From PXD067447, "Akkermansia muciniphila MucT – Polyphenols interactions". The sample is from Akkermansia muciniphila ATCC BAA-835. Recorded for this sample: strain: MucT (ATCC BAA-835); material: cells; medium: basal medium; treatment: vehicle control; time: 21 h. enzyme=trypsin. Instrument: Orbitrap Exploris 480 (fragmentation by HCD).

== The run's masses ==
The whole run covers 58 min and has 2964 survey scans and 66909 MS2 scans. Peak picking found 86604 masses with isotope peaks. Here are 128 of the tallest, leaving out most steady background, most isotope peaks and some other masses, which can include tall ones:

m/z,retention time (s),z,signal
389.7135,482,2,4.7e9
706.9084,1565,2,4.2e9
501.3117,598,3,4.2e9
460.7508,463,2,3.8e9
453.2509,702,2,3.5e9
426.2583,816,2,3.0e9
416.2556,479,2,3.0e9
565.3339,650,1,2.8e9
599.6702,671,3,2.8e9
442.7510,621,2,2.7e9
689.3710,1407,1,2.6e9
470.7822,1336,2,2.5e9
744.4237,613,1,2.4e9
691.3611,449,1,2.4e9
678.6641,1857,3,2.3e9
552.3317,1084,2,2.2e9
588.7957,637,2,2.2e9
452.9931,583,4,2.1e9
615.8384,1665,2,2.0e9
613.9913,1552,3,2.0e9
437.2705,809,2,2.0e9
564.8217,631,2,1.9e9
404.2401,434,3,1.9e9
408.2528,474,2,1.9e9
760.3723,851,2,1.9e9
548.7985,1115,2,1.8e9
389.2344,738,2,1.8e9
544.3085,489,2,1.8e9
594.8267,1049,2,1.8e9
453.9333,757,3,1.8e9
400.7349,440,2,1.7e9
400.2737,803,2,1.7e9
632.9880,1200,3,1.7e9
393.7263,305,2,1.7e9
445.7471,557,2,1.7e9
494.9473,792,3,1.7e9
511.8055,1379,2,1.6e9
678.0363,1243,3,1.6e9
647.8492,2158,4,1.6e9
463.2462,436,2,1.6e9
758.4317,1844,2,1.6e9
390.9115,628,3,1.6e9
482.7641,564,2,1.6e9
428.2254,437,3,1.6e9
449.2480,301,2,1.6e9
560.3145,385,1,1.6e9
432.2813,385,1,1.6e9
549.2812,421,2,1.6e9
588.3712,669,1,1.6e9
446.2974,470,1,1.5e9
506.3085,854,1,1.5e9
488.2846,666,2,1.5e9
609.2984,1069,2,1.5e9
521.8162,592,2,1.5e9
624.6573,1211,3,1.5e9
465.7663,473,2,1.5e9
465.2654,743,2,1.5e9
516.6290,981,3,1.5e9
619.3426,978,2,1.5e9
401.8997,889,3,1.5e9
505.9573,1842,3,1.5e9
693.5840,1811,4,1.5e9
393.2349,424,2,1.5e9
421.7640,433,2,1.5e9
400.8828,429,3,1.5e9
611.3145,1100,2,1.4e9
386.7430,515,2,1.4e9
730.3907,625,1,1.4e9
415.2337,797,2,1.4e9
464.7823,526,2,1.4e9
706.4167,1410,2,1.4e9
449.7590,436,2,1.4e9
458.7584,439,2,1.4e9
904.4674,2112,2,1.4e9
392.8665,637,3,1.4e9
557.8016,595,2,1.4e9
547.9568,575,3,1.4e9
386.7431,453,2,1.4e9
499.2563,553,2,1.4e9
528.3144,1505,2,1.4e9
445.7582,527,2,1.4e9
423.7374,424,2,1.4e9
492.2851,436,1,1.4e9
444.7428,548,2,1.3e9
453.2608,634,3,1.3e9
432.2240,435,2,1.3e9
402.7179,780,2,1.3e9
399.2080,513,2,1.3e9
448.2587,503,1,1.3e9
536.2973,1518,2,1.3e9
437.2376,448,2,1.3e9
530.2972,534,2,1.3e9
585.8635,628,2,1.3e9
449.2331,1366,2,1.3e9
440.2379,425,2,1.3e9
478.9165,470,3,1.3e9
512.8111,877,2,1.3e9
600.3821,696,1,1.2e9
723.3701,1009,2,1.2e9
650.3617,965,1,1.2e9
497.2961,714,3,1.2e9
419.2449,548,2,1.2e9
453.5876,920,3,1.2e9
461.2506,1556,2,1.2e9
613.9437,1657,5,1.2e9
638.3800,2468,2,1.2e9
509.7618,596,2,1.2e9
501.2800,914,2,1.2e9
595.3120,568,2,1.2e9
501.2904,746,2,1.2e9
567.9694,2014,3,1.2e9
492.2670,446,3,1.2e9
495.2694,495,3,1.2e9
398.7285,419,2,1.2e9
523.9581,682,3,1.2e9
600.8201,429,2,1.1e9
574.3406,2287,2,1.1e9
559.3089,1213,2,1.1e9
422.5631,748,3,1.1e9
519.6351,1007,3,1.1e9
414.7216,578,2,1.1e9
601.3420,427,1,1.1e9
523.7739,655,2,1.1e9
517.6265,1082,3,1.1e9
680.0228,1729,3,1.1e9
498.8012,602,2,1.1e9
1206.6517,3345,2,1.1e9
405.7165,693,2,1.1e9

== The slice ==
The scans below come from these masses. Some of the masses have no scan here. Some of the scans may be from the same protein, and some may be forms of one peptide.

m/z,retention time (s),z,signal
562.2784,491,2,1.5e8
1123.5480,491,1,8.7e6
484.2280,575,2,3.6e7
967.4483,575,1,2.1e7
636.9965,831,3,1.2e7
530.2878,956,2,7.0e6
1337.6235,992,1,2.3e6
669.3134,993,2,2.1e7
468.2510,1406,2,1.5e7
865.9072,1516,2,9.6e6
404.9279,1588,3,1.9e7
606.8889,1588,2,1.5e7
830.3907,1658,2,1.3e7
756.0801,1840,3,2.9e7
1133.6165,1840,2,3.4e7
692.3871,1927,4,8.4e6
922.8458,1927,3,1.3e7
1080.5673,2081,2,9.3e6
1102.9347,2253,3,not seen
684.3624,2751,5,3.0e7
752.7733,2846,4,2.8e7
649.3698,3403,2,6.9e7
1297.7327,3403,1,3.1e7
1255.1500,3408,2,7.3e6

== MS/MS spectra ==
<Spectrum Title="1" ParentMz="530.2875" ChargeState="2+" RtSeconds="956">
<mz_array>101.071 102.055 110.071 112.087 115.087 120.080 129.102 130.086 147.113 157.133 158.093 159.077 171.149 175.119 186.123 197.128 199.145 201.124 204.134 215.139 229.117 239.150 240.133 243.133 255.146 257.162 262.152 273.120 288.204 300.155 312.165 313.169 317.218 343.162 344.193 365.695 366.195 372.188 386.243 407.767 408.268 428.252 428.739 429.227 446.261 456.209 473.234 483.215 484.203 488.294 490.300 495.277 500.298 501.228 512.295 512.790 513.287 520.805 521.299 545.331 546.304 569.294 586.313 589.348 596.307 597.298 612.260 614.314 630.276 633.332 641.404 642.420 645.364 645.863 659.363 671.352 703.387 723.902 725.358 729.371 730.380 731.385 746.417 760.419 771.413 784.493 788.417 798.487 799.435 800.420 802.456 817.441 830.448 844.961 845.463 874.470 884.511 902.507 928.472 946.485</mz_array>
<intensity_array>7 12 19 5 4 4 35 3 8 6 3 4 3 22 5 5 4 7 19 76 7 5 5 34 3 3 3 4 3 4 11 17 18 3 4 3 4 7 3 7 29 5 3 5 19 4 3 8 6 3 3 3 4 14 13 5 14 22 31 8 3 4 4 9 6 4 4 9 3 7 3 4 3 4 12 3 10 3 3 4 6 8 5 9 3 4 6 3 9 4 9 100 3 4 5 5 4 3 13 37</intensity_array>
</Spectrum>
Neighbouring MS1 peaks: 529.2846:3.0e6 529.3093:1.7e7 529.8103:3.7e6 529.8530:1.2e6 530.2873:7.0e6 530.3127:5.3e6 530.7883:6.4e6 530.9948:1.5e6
Assignments: y1 +K (147.113), y2 +G (204.134), y3 +I (317.218), y4 +E (446.261), y5 +V (545.331), y7 +TN (760.419), y8 +G (817.441), y9 +E (946.485), b2 +LE (243.133), b3 +G (300.155), b6 +TNV (614.314), y1-18 (129.102), y1-17 (130.086), y2-18 (186.123), y4-18 (428.252), y8-18 (799.435), y8-17 (800.420), y9-18 (928.472), b6-18 (596.307), a2 (215.139), int GT (159.077), int VE-28 (201.124), int VE (229.117), int GTN (273.120), int NVE (343.162), int GTNV (372.188), imm E (102.055)
Ranked matches:
1. LEGTNVEIGK - 99%
Protein: Succinate--CoA ligase [ADP-forming] subunit beta (sucC, B2UMH5)

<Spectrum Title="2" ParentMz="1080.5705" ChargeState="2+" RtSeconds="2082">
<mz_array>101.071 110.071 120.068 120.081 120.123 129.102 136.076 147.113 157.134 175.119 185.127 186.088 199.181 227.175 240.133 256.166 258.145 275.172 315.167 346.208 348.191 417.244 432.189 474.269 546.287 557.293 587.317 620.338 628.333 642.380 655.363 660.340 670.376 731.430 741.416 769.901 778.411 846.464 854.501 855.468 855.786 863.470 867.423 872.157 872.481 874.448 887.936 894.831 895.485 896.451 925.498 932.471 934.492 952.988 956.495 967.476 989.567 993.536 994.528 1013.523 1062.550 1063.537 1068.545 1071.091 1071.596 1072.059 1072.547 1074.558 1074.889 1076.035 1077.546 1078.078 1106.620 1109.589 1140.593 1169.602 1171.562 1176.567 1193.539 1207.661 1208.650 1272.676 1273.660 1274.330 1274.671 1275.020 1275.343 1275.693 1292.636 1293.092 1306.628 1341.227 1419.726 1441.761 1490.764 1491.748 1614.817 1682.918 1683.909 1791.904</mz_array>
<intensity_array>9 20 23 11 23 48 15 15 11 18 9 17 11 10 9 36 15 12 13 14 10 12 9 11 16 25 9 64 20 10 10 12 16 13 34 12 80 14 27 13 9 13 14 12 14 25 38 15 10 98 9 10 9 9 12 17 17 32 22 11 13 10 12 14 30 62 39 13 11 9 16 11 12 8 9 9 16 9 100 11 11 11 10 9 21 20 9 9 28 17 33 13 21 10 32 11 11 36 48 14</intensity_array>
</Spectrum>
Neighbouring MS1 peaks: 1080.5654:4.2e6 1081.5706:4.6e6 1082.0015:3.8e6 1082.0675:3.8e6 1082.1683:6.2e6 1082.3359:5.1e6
Assignments: y1 +K (147.113), y2 +Q (275.172), y3 +A (346.208), y4 +A (417.244), y5 +E (546.287), y11 (1193.539), y12 +I (1306.628), y13 +I (1419.726), y14 +A (1490.764), y17^2 +SGI (874.448), y19^2 +AD (967.476), b2 +IL (227.175), b6 (557.293), b7 +I (670.376), b8 +A (741.416), b9 +I (854.501), b13 (1272.676), b16 +NLD (1614.817), y1-18 (129.102), y2-17 (258.145), a2 (199.181), a7 (642.380), parent-17^2 (1072.059), imm Q (101.071)
Ranked matches:
1. ILADSGIAIIPADNLDEAAQK with a sodium ion in place of a proton (+21.982 Da) (unlocalised) - 90%
Protein: Succinate--CoA ligase [ADP-forming] subunit beta (sucC, B2UMH5)

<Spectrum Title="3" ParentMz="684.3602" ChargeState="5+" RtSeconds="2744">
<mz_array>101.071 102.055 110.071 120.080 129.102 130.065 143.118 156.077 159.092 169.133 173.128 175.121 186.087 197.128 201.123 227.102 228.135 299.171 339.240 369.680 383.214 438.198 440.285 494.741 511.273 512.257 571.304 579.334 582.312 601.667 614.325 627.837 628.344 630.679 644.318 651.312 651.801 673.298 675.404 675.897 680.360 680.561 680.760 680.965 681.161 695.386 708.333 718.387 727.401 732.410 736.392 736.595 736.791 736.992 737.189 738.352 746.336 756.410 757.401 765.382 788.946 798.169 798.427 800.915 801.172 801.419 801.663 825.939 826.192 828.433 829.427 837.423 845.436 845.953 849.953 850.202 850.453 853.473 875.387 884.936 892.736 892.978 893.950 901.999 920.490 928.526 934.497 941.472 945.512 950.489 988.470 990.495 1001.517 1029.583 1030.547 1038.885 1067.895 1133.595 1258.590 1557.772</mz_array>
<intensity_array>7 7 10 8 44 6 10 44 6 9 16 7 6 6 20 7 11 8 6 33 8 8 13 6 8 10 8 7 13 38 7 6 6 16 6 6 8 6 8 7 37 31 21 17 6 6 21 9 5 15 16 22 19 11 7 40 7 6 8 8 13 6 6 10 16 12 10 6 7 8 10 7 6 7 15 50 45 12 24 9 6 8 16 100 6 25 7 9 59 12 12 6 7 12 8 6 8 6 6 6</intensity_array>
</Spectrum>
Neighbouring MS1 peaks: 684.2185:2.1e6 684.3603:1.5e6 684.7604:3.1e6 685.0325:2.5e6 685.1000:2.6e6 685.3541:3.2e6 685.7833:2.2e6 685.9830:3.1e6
Assignments: y1 +R (175.121), y3 +AH (383.214), y4 +Q (511.273), y5 +A (582.312), y6 +I (695.386), y13^2 (732.410), y14^2 +I (788.946), y15^2 +E (853.473), y16^2 +P (901.999), y16^3 (601.667), y17^2 +S (945.512), y17^3 (630.679), b2 +LS (201.123), b6 (571.304), b7 +R (727.401), b13^2 (651.312), b14^2 +N (708.333), y16-18^2 (892.978), a2 (173.128), parent-18^5 (680.760), imm Q (101.071), imm E (102.055), imm H (110.071), parent-18^5 13C (680.965), parent-18^5 13C2 (681.161)
Ranked matches:
1. LSGEALRSPGSMDNISPEIVARIAEEIAQAHR - 90%
Protein: Uridylate kinase (pyrH, B2UKM0)

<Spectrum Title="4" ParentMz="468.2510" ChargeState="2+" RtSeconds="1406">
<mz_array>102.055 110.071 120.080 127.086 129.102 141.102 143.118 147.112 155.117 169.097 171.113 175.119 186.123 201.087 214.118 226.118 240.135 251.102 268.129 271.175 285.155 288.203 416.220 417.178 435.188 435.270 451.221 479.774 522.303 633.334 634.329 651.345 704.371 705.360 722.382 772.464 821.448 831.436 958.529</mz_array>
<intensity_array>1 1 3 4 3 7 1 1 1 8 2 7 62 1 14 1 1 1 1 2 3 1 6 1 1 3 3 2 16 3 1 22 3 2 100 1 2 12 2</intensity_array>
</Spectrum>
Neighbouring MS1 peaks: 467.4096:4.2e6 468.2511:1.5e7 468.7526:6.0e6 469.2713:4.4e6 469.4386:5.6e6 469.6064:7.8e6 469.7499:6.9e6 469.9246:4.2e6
Assignments: y1 +R (175.119), y2 +I (288.203), y3 +F (435.270), y4 +S (522.303), y5 +E (651.345), y6 +A (722.382), y7 +V (821.448), b2 +NV (214.118), b3 +A (285.155), y2-17 (271.175), y5-18 (633.334), y6-18 (704.371), y6-17 (705.360), b3-17 (268.129), a2 (186.123), int VA-28 (143.118), int VA (171.113), int AE (201.087), int AESF (435.188), imm E (102.055), imm F (120.080)
Ranked matches:
1. NVAESFIR - 99%
Protein: Uridylate kinase (pyrH, B2UKM0)

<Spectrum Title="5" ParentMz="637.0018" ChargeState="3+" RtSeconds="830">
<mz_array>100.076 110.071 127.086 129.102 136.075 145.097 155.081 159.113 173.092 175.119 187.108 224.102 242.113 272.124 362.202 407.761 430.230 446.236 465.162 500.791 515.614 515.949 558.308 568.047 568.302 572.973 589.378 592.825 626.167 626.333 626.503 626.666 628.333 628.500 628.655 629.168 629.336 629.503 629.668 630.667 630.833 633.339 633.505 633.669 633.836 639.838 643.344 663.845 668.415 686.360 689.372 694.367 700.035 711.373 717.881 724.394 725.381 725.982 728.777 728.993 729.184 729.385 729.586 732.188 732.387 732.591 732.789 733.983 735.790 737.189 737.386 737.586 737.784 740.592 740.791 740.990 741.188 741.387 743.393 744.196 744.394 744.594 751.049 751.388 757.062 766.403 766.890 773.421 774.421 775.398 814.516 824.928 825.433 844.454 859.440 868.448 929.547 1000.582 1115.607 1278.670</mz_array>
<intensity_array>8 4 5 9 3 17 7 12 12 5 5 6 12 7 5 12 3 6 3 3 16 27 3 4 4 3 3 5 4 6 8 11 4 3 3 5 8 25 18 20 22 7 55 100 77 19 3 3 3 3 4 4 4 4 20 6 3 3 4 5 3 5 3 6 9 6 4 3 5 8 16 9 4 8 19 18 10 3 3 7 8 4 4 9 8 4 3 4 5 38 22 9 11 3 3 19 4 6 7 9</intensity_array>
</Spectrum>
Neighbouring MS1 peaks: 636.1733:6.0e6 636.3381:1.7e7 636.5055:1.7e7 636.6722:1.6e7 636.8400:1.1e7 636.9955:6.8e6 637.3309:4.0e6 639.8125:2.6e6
Assignments: y4 (362.202), y8 (814.516), y8^2 (407.761), y9 +D (929.547), y10 +A (1000.582), y10^2 (500.791), y11 +D (1115.607), y11^2 (558.308), y12 +Y (1278.670), y12^2 (639.838), y13^2 +V (689.372), y14^2 +G (717.881), y15^2 +D (775.398), y16^2 +V (824.928), y17^2 +S (868.448), b2 +AT (173.092), y1-18 (129.102), y12-18^2 (630.833), y15-17^2 (766.890), y17-18^2 (859.440), b2-18 (155.081), b3-18 (242.113), a2 (145.097), int VDG (272.124), int YDAD (465.162), imm Y (136.075), y16^2 13C (825.433)
Ranked matches:
1. ATSVDGVYDADPKKVSGAK with an M+1 precursor - 90%
Protein: Uridylate kinase (pyrH, B2UKM0)

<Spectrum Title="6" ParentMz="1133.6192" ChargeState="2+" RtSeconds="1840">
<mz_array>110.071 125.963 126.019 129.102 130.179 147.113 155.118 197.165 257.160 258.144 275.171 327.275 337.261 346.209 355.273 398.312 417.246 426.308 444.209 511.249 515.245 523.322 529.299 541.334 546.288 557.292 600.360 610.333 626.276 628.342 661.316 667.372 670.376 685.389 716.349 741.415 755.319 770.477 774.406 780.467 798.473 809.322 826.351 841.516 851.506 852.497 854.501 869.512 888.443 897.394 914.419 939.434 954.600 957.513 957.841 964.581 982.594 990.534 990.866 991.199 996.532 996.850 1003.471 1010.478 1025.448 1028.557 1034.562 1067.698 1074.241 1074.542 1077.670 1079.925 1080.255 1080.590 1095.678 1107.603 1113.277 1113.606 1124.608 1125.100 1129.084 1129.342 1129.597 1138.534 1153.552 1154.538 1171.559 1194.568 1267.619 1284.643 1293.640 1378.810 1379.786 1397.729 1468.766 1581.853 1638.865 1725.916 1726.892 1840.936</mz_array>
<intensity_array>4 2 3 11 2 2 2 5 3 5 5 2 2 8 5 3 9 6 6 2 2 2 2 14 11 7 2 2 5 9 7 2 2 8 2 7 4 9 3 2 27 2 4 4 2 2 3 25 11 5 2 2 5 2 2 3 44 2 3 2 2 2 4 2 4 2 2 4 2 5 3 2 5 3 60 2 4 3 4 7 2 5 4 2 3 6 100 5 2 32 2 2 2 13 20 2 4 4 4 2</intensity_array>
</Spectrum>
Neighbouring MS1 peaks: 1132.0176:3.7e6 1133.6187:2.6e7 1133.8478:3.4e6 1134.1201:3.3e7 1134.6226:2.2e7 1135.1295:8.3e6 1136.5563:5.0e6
Against scan 2, the neutral mass is about 106.10 Da heavier. Recurring here: that scan's y1, y2, y3, y4 and y5.
Assignments: y1 +K (147.113), y2 +Q (275.171), y3 +A (346.209), y4 +A (417.246), y5 +E (546.288), y6 +D (661.316), y7 +L (774.406), y8 +N (888.443), y9 +D (1003.471), y11 +PA (1171.559), y12 +I (1284.643), y13 +I (1397.729), y14 +A (1468.766), y15 +I (1581.853), y16 +G (1638.865), y17 +S (1725.916), y18 +D (1840.936), b3 +KIL (355.273), b4 +A (426.308), b5 +D (541.334), b7 +SG (685.389), b8 +I (798.473), b9 +A (869.512), b10 +I (982.594), b11 +I (1095.678), b20^2 (996.532), y1-18 (129.102), y2-18 (257.160), y2-17 (258.144), y11-18 (1153.552), y11-17 (1154.538), y12-17 (1267.619), b3-18 (337.261), b5-18 (523.322), b7-18 (667.372), b8-18 (780.467), b9-18 (851.506), b10-18 (964.581), b11-18 (1077.670), a3 (327.275), a4 (398.312), a8 (770.477), a9 (841.516), a10 (954.600), parent-18^2 (1124.608), parent-17^2 (1125.100), int PADNL (511.249), int PADNLD (626.276)
Ranked matches:
1. KILADSGIAIIPADNLDEAAQK - 99%
Protein: Succinate--CoA ligase [ADP-forming] subunit beta (sucC, B2UMH5)

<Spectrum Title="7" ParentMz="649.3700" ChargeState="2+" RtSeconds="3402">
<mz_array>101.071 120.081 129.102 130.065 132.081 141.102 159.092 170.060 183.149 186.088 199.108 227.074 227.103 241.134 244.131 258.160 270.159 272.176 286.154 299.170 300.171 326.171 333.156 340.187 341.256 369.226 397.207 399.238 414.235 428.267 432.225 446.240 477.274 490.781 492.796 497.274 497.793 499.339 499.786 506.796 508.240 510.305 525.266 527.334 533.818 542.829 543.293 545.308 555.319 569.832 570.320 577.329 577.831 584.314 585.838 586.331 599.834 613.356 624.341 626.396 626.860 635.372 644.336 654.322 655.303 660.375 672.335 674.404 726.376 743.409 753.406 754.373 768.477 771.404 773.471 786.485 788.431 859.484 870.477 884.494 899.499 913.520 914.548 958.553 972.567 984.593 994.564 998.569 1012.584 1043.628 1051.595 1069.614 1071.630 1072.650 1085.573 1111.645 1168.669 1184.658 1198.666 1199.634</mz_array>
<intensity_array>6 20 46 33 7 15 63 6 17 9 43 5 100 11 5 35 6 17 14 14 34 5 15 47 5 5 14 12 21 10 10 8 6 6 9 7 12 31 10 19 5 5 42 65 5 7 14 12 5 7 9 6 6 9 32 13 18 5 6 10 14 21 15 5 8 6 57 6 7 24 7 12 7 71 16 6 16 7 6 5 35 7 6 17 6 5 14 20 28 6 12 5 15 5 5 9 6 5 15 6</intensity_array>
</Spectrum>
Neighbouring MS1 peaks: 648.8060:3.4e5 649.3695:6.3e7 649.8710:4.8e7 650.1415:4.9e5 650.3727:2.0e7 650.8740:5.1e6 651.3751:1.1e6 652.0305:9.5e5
Assignments: y4 (428.267), y8 (771.404), y9 +K (899.499), b4 (399.238), b5 +K (527.334), b9 (870.477), y8-18 (753.406), y8-17 (754.373), b5-17 (510.305), a5 (499.339), imm Q (101.071)
Ranked matches:
1. KAAQKQASGGRVP - 85%
2. something else - 15%
Protein: EamA family transporter (CXU22_00540, A0A2N8HGW6)

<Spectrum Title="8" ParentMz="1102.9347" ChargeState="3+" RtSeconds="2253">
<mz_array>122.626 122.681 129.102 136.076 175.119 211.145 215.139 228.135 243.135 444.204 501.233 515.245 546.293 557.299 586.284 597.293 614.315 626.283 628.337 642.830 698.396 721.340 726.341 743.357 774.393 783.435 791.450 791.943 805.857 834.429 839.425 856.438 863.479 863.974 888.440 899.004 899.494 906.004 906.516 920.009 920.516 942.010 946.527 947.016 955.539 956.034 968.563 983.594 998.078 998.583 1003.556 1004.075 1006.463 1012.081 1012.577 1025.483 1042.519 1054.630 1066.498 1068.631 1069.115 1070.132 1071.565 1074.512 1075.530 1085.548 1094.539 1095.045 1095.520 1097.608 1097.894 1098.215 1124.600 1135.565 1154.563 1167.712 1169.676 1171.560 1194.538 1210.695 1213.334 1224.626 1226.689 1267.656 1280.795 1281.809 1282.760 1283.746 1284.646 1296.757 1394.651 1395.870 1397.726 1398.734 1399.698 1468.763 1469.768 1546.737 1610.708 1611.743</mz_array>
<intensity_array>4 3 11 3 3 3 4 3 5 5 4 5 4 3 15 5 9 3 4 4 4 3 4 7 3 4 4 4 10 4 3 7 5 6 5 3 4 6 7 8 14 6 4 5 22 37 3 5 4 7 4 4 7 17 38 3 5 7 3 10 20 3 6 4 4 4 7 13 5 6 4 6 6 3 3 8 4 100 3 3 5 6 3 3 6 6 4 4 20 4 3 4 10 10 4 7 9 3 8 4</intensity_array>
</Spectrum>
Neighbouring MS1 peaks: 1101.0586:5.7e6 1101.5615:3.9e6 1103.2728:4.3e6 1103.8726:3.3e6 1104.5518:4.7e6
Compared with scan 6, the neutral mass is about 1040.56 Da heavier. Shared peaks include that scan's y5, y7, y8, y11, y12, y13 and y14.
Assignments: y5 (546.293), y7 +LD (774.393), y8 +N (888.440), y10 +AD (1074.512), y11 +P (1171.560), y11^2 (586.284), y12 +I (1284.646), y12^2 (642.830), y13 +I (1397.726), y14 +A (1468.763), b2 +LE (243.135), b5 +GTN (515.245), b6 +V (614.315), b7 +E (743.357), b8 +I (856.438), b12 (1282.760), b15^2 +LAD (791.450), b17^2 +SG (863.479), b18^2 +I (920.009), b19^2 +A (955.539), b20^2 +I (1012.081), b21^2 +I (1068.631), y1-18 (129.102), y22-18^2 (1124.600), b6-17 (597.293), b7-17 (726.341), b8-17 (839.425), b19-18^2 (946.527), b19-17^2 (947.016), b20-17^2 (1003.556), a2 (215.139), int IP (211.145), int NL (228.135), int PADNLD (626.283), b17^2 13C (863.974), b18^2 13C (920.516), b19^2 13C (956.034), b20^2 13C (1012.577), y13 13C (1398.734), y14 13C (1469.768)
Ranked matches:
1. LEGTNVEIGKKILADSGIAIIPADNLDEAAQK - 99%
Protein: Succinate--CoA ligase [ADP-forming] subunit beta (sucC, B2UMH5)

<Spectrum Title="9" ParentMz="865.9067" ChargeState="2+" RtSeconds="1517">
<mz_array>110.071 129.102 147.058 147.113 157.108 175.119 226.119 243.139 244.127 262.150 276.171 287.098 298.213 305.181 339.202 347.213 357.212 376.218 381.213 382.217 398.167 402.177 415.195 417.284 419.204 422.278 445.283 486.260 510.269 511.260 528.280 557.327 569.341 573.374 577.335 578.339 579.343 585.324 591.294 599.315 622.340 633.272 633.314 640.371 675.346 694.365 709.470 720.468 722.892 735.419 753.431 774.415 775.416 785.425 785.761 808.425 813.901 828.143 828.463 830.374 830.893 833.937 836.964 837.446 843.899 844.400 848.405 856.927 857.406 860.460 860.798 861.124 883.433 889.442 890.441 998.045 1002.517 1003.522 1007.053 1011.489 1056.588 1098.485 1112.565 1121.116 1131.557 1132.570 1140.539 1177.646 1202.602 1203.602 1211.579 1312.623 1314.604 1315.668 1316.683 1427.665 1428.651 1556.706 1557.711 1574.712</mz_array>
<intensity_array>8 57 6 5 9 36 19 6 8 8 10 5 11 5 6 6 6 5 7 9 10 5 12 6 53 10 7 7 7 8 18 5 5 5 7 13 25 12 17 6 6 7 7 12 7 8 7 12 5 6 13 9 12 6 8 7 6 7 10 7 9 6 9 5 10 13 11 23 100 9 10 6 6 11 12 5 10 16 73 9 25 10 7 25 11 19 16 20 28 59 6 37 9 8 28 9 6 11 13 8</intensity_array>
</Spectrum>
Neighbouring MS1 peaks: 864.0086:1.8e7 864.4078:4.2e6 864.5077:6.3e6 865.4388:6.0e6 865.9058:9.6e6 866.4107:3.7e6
Assignments: y1 +R (175.119), y4 +C[Propionamide]LE (591.294), y6 +QE (848.405), y8 +SY (1098.485), y9 +I (1211.579), y10 +T (1312.623), y12 +FD (1574.712), b3 +RFD (419.204), b7 (883.433), b8 +Q (1011.489), b9 +E (1140.539), b11 +C[Propionamide]L (1427.665), b12 +E (1556.706), y1-18 (157.108), y6-18 (830.374), y12-17 (1557.711), b3-17 (402.177), parent-17^2 (857.406)
Ranked matches:
1. RFDTISYQEC[Propionamide]LER - 40%
2. something else - 60%
Protein: Uridylate kinase (pyrH, B2UKM0), if the peptide is right

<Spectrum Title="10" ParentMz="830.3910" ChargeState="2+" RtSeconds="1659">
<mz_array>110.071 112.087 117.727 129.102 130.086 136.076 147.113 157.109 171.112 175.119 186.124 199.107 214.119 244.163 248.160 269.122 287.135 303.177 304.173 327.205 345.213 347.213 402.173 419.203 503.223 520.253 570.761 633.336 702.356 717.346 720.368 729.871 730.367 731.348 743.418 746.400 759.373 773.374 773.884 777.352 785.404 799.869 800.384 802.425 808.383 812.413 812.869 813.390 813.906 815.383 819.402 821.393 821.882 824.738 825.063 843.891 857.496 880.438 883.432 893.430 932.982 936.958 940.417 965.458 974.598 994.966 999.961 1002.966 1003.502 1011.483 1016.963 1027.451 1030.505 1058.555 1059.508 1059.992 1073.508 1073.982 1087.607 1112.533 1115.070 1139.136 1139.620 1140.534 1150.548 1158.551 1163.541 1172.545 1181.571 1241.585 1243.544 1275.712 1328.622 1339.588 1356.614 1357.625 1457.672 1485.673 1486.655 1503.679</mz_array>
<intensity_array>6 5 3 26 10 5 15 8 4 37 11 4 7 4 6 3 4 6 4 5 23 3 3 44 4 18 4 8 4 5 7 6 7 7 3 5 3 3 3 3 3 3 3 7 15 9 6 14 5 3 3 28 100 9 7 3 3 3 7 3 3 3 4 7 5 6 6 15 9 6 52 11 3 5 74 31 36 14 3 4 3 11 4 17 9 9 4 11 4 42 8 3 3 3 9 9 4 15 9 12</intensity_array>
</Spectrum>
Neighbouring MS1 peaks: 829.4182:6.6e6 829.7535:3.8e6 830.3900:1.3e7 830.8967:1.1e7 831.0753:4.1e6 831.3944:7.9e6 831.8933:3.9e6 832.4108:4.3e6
Assignments: y1 +R (175.119), y6 (777.352), y7 +Y (940.417), y8 +S (1027.451), y10 +TI (1241.585), y12 +FD (1503.679), b2 +RF (304.173), b3 +D (419.203), b4 +T (520.253), b5 +I (633.336), b6 +S (720.368), b7 +Y (883.432), b8 +Q (1011.483), b9 +E (1140.534), b10 +C (1243.544), b11 +L (1356.614), b12 +E (1485.673), y1-18 (157.109), y2-17 (287.135), y12-17 (1486.655), b3-17 (402.173), b4-17 (503.223), b6-18 (702.356), b11-17 (1339.588), a9 (1112.533), a11 (1328.622), a12 (1457.672), parent-18^2 (821.393), parent-17^2 (821.882), imm R-17 (112.087), imm Y (136.076), b11 13C (1357.625)
Ranked matches:
1. RFDTISYQECLER - 99%
Protein: Uridylate kinase (pyrH, B2UKM0)

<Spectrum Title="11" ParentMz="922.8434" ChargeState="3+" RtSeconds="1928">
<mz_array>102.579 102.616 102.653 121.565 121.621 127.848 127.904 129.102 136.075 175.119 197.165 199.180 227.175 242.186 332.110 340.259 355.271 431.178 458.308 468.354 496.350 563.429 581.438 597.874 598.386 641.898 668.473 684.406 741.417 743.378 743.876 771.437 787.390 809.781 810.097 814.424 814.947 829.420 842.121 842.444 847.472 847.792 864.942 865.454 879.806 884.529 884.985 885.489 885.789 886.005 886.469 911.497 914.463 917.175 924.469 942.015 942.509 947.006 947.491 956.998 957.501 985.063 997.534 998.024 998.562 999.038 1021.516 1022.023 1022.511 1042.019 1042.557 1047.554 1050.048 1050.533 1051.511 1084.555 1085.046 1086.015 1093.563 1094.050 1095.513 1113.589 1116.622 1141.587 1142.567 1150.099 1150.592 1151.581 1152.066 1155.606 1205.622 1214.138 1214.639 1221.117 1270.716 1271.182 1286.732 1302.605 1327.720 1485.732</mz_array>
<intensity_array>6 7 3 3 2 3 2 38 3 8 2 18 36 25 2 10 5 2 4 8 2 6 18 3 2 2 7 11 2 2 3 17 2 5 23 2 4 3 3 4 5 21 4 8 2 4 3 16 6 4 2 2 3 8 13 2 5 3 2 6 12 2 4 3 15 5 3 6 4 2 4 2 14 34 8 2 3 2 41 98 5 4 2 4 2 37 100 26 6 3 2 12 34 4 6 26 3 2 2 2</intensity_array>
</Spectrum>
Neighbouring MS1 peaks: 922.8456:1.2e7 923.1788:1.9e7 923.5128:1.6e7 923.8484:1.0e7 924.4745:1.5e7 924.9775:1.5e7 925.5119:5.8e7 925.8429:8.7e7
Assignments: y1 +R (175.119), y4 +IVA (458.308), y6 +PE (684.406), y7 +S (771.437), y8 +I (884.529), y9 +N (998.562), y10 +D (1113.589), y14 (1485.732), y14^2 (743.378), y16^2 +RS (864.942), y18^2 +AL (956.998), y19^2 +E (1021.516), y22^2 +LSG (1150.099), y23^2 +K (1214.138), b2 +IL (227.175), b3 +L (340.259), b4 +K (468.354), b5 +L (581.438), b6 +S (668.473), b11^2 (597.874), b17^2 (884.985), b18^2 +N (942.015), y21-18^2 (1084.555), y21-17^2 (1085.046), y22-17^2 (1141.587), y23-17^2 (1205.622), b5-18 (563.429), a2 (199.180), parent-17^3 (917.175), int LLK (355.271), y14^2 13C (743.876), b18^2 13C (942.509), y18^2 13C (957.501), y19^2 13C (1022.023)
Ranked matches:
1. ILLKLSGEALRSPGSMDNISPEIVAR - 99%
Protein: Uridylate kinase (pyrH, B2UKM0)

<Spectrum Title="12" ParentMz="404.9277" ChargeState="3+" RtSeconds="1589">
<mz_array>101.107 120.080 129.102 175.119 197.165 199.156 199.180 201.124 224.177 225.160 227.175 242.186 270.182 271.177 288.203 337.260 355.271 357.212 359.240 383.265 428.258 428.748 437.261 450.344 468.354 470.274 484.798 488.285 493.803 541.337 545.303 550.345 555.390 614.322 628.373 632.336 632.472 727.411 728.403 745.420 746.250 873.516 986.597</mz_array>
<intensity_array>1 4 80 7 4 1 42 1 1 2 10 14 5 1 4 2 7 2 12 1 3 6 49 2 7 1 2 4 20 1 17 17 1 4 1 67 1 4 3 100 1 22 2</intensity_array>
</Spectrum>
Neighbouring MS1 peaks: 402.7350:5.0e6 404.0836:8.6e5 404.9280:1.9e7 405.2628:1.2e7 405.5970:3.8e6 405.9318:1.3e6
Relative to scan 11, this peptide measures about 1553.75 Da lighter. The peaks in common include that scan's b2, b4 and y1. Shifted by that mass, divided by the ion's charge: that scan's y23^2 to 437.261 (y8^2 here).
Assignments: y1 +R (175.119), y2 +L (288.203), y3 +A (359.240), y4 +E (488.285), y5 +G (545.303), y6 +S (632.336), y7 +L (745.420), y8 +K (873.516), y8^2 (437.261), y9 +L (986.597), y9^2 (493.803), y10^2 +L (550.345), b2 +IL (227.175), b4 +LK (468.354), y2-17 (271.177), y4-18 (470.274), y6-18 (614.322), y7-18 (727.411), y8-18^2 (428.258), y8-17^2 (428.748), y9-18^2 (484.798), y10-18^2 (541.337), b4-18 (450.344), a2 (199.180), int LS (201.124), int LK (242.186), int LLK (355.271), imm K (101.107)
Ranked matches:
1. ILLKLSGEALR - 99%
Protein: Uridylate kinase (pyrH, B2UKM0)

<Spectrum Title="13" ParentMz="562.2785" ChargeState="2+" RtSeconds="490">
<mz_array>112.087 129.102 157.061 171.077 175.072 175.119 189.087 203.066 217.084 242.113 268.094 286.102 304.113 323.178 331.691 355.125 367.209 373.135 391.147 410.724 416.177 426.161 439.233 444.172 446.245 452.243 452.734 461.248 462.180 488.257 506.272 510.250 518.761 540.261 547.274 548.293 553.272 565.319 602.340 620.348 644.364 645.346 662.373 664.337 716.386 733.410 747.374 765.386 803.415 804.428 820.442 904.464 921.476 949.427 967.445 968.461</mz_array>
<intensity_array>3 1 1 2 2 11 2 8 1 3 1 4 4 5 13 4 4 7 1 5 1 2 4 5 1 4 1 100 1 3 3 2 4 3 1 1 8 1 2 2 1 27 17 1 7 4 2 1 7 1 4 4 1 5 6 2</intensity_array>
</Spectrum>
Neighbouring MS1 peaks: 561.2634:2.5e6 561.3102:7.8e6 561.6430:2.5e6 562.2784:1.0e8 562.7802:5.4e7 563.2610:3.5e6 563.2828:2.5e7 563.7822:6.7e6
Assignments: y1 +R (175.119), y4 +AYR (565.319), y5 +P (662.373), y5^2 (331.691), y6 +A (733.410), y6^2 (367.209), y7 +S (820.442), y7^2 (410.724), y8^2 +T (461.248), y9^2 +D (518.761), b2 +SD (203.066), b3 +T (304.113), b4 +S (391.147), b5 +A (462.180), y4-17 (548.293), y5-17 (645.346), y5-17^2 (323.178), y6-17 (716.386), y7-17 (803.415), y8-17 (904.464), y8-18^2 (452.243), y8-17^2 (452.734), y9-17^2 (510.250), b3-18 (286.102), b4-18 (373.135), b5-18 (444.172), a2 (175.072), parent-18^2 (553.272), int TS-18 (171.077), int TS (189.087), int DT (217.084), imm R-17 (112.087)
Ranked matches:
1. SDTSAPAYRR - 99%
Protein: Uridylate kinase (pyrH, B2UKM0)

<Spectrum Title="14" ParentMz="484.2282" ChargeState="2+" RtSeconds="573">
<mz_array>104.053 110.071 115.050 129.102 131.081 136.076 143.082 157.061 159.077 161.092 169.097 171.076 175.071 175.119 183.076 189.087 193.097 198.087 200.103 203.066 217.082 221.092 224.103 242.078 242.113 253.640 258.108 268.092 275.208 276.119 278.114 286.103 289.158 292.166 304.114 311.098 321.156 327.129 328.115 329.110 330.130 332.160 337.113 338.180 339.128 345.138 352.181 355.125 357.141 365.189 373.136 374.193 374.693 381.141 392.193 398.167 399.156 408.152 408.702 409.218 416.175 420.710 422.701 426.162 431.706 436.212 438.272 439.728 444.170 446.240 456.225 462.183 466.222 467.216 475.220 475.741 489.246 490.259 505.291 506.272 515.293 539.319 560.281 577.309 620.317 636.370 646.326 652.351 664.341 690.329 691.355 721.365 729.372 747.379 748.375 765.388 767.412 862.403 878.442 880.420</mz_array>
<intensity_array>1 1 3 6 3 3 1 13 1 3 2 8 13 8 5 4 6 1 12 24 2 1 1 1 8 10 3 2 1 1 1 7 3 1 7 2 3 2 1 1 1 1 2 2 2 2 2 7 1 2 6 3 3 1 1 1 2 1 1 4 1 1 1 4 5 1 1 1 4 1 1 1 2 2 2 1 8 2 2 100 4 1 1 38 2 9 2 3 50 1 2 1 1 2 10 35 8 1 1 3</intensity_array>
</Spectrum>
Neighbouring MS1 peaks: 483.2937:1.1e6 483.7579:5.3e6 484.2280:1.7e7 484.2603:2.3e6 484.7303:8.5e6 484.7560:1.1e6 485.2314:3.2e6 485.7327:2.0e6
Compared with scan 13, the neutral mass is about 156.10 Da lighter. Shared peaks include that scan's b2, b3, b5 and y1. Moved by the same mass, divided by the ion's charge: that scan's y4 to 409.218 (y3 here), y5 to 506.272 (y4 here), y5^2 to 253.640 (y4^2 here), y6 to 577.309 (y5 here), y6^2 to 289.158 (y5^2 here).
Assignments: y1 +R (175.119), y2 +Y (338.180), y3 +A (409.218), y4 +P (506.272), y4^2 (253.640), y5 +A (577.309), y5^2 (289.158), y6 +S (664.341), y7 +T (765.388), y8 +D (880.420), b2 +SD (203.066), b3 +T (304.114), b5 +SA (462.183), y2-17 (321.156), y3-17 (392.193), y4-17 (489.246), y5-17 (560.281), y6-18 (646.326), y7-18 (747.379), y7-18^2 (374.193), y8-18 (862.403), y8-18^2 (431.706), b3-18 (286.103), b4-18 (373.136), b5-18 (444.170), a2 (175.071), a3 (276.119), parent-18^2 (475.220), int SA-28 (131.081), int SA (159.077), int TS-28 (161.092), int AP (169.097), int TS-18 (171.076), int TS (189.087), int DT (217.082), int PAY (332.160), imm Y (136.076)
Ranked matches:
1. SDTSAPAYR - 99%
Protein: Uridylate kinase (pyrH, B2UKM0)
Probable second peptide in the scan: AQMPTYKK, charge 2, m/z 483.76; its peaks: b2 (200.103), y2 (275.208), y3 (438.272), y4 (539.319), y5 (636.370), y6 (767.412)

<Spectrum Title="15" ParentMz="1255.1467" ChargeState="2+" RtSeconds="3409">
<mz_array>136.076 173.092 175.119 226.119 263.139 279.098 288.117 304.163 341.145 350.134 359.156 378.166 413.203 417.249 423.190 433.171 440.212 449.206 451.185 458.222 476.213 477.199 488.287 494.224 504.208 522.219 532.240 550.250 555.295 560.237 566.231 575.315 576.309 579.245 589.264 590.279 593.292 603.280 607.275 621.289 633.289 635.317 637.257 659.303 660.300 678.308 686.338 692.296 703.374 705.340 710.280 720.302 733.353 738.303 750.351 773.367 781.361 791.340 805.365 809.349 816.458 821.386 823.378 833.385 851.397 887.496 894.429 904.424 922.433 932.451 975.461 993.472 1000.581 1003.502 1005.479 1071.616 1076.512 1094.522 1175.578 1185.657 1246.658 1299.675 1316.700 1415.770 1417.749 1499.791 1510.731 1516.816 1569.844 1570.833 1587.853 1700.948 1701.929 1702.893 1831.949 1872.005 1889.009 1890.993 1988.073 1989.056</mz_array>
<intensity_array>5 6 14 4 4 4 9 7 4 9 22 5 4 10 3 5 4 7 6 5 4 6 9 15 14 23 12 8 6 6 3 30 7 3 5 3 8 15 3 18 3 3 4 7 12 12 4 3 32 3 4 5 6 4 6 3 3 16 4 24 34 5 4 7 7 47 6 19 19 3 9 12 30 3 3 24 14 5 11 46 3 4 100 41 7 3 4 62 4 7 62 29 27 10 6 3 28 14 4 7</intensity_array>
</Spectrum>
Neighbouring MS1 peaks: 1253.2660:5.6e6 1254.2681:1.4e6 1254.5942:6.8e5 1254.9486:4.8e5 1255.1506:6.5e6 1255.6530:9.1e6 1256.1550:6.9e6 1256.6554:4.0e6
Assignments: y1 +R (175.119), y2 +E (304.163), y3 +L (417.249), y4 +A (488.287), y5 +S (575.315), y6 +Q (703.374), y7 +L (816.458), y8 +A (887.496), y9 +L (1000.581), y10 +A (1071.616), y11 +N (1185.657), y12 +M (1316.700), y13 +V (1415.770), y14 +T (1516.816), y15 +A (1587.853), y16 +L (1700.948), y18 +GM (1889.009), y19 +V (1988.073), b2 +AT (173.092), b4 +AD (359.156), b5 +Y (522.219), b6 +V (621.289), b7 +G (678.308), b8 +M (809.349), b9 +L (922.433), b10 +A (993.472), b11 +T (1094.522), y12-17 (1299.675), y14-17 (1499.791), y15-18 (1569.844), y15-17 (1570.833), b3-18 (226.119), b4-18 (341.145), b5-18 (504.208), b6-18 (603.280), b7-18 (660.300), b8-18 (791.340), b9-18 (904.424), b10-18 (975.461), b11-18 (1076.512), b12-18 (1175.578), a5 (494.224), a6 (593.292), a8 (781.361), int YV (263.139), int DY (279.098), int TAD (288.117), int ADY (350.134), int DYV (378.166), int ADYV (449.206), int TADY (451.185), imm Y (136.076)
Ranked matches:
1. ATADYVGMLATVMNALALQSALER - 99%
Protein: Uridylate kinase (pyrH, B2UKM0)

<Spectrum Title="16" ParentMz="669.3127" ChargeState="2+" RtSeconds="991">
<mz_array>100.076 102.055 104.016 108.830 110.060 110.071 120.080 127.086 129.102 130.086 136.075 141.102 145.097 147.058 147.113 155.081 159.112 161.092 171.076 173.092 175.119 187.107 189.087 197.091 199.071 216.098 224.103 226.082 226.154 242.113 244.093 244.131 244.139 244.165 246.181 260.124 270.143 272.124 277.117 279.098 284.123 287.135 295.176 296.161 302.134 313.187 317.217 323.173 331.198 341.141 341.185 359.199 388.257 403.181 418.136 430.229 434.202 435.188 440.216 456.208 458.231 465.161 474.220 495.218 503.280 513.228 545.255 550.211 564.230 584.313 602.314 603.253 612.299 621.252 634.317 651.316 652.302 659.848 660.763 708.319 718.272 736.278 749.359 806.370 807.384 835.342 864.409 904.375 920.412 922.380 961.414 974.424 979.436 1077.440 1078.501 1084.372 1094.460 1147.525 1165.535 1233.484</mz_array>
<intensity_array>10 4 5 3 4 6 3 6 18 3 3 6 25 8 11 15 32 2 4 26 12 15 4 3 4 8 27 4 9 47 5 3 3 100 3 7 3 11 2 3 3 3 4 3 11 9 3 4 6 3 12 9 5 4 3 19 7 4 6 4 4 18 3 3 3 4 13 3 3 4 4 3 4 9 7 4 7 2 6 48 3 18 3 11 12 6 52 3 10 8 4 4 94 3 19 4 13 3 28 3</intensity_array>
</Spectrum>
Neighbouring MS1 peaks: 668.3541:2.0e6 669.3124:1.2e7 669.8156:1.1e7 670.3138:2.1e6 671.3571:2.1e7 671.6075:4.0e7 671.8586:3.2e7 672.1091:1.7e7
Assignments: y1 +K (147.113), y2 +P (244.165), y4 +AD (430.229), y5 +D (545.255), y6 +Y (708.319), y7 +V (807.384), y8 +G (864.409), y10 +VD (1078.501), y11 +S (1165.535), b2 +AT (173.092), b3 +S (260.124), b5 +VD (474.220), b10 (979.436), b11 +D (1094.460), y1-18 (129.102), y1-17 (130.086), y2-18 (226.154), y11-18 (1147.525), b2-18 (155.081), b3-18 (242.113), b4-18 (341.185), b5-18 (456.208), b6-18 (513.228), b7-18 (612.299), a2 (145.097), int SV-28 (159.112), int TS-28 (161.092), int TS-18 (171.076), int SV (187.107), int TS (189.087), int VDG (272.124), int YD (279.098), int ADP (284.123), int SVD (302.134), int TSVD (403.181), int DGVY (435.188), int YDAD (465.161), imm Y (136.075)
Ranked matches:
1. ATSVDGVYDADPK - 99%
Protein: Uridylate kinase (pyrH, B2UKM0)

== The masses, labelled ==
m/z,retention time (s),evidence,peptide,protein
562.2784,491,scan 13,SDTSAPAYRR,pyrH
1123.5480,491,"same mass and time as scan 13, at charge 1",SDTSAPAYRR,pyrH
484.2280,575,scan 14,SDTSAPAYR,pyrH
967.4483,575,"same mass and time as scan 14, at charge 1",SDTSAPAYR,pyrH
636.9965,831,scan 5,ATSVDGVYDADPKKVSGAK with an M+1 precursor,pyrH
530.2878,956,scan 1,LEGTNVEIGK,sucC
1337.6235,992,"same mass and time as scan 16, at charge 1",ATSVDGVYDADPK,pyrH
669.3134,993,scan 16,ATSVDGVYDADPK,pyrH
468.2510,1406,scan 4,NVAESFIR,pyrH
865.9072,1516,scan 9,RFDTISYQEC[Propionamide]LER (only a guess),"pyrH, if the peptide is right"
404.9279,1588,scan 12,ILLKLSGEALR,pyrH
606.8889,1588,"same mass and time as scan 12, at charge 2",ILLKLSGEALR,pyrH
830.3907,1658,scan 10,RFDTISYQECLER,pyrH
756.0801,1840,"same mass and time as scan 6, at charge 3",KILADSGIAIIPADNLDEAAQK,sucC
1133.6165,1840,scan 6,KILADSGIAIIPADNLDEAAQK,sucC
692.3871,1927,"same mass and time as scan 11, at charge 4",ILLKLSGEALRSPGSMDNISPEIVAR,pyrH
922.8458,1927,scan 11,ILLKLSGEALRSPGSMDNISPEIVAR,pyrH
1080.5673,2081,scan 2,ILADSGIAIIPADNLDEAAQK + a sodium ion in place of a proton (+21.982 Da) (site open),sucC
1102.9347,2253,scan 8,LEGTNVEIGKKILADSGIAIIPADNLDEAAQK,sucC
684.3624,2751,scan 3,LSGEALRSPGSMDNISPEIVARIAEEIAQAHR,pyrH
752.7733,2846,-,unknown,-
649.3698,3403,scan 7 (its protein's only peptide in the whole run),KAAQKQASGGRVP,EamA family transporter (A0A2N8HGW6) (rests on one peptide)
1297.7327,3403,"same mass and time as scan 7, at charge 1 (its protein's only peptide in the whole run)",KAAQKQASGGRVP,EamA family transporter (A0A2N8HGW6) (rests on one peptide)
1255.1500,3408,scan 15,ATADYVGMLATVMNALALQSALER,pyrH

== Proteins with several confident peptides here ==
- Scans 1, 2, 6 and 8: 4 peptides of Succinate--CoA ligase [ADP-forming] subunit beta (sucC, B2UMH5). These scans cover residues 356-387 of its 393 residues.
- Scans 3, 4, 5, 10, 11, 12, 13, 14, 15 and 16: 10 peptides of Uridylate kinase (pyrH, B2UKM0). These scans cover residues 2-47, 75-98, 113-120 and 165-196 of its 241 residues. Scan 9 may belong here too.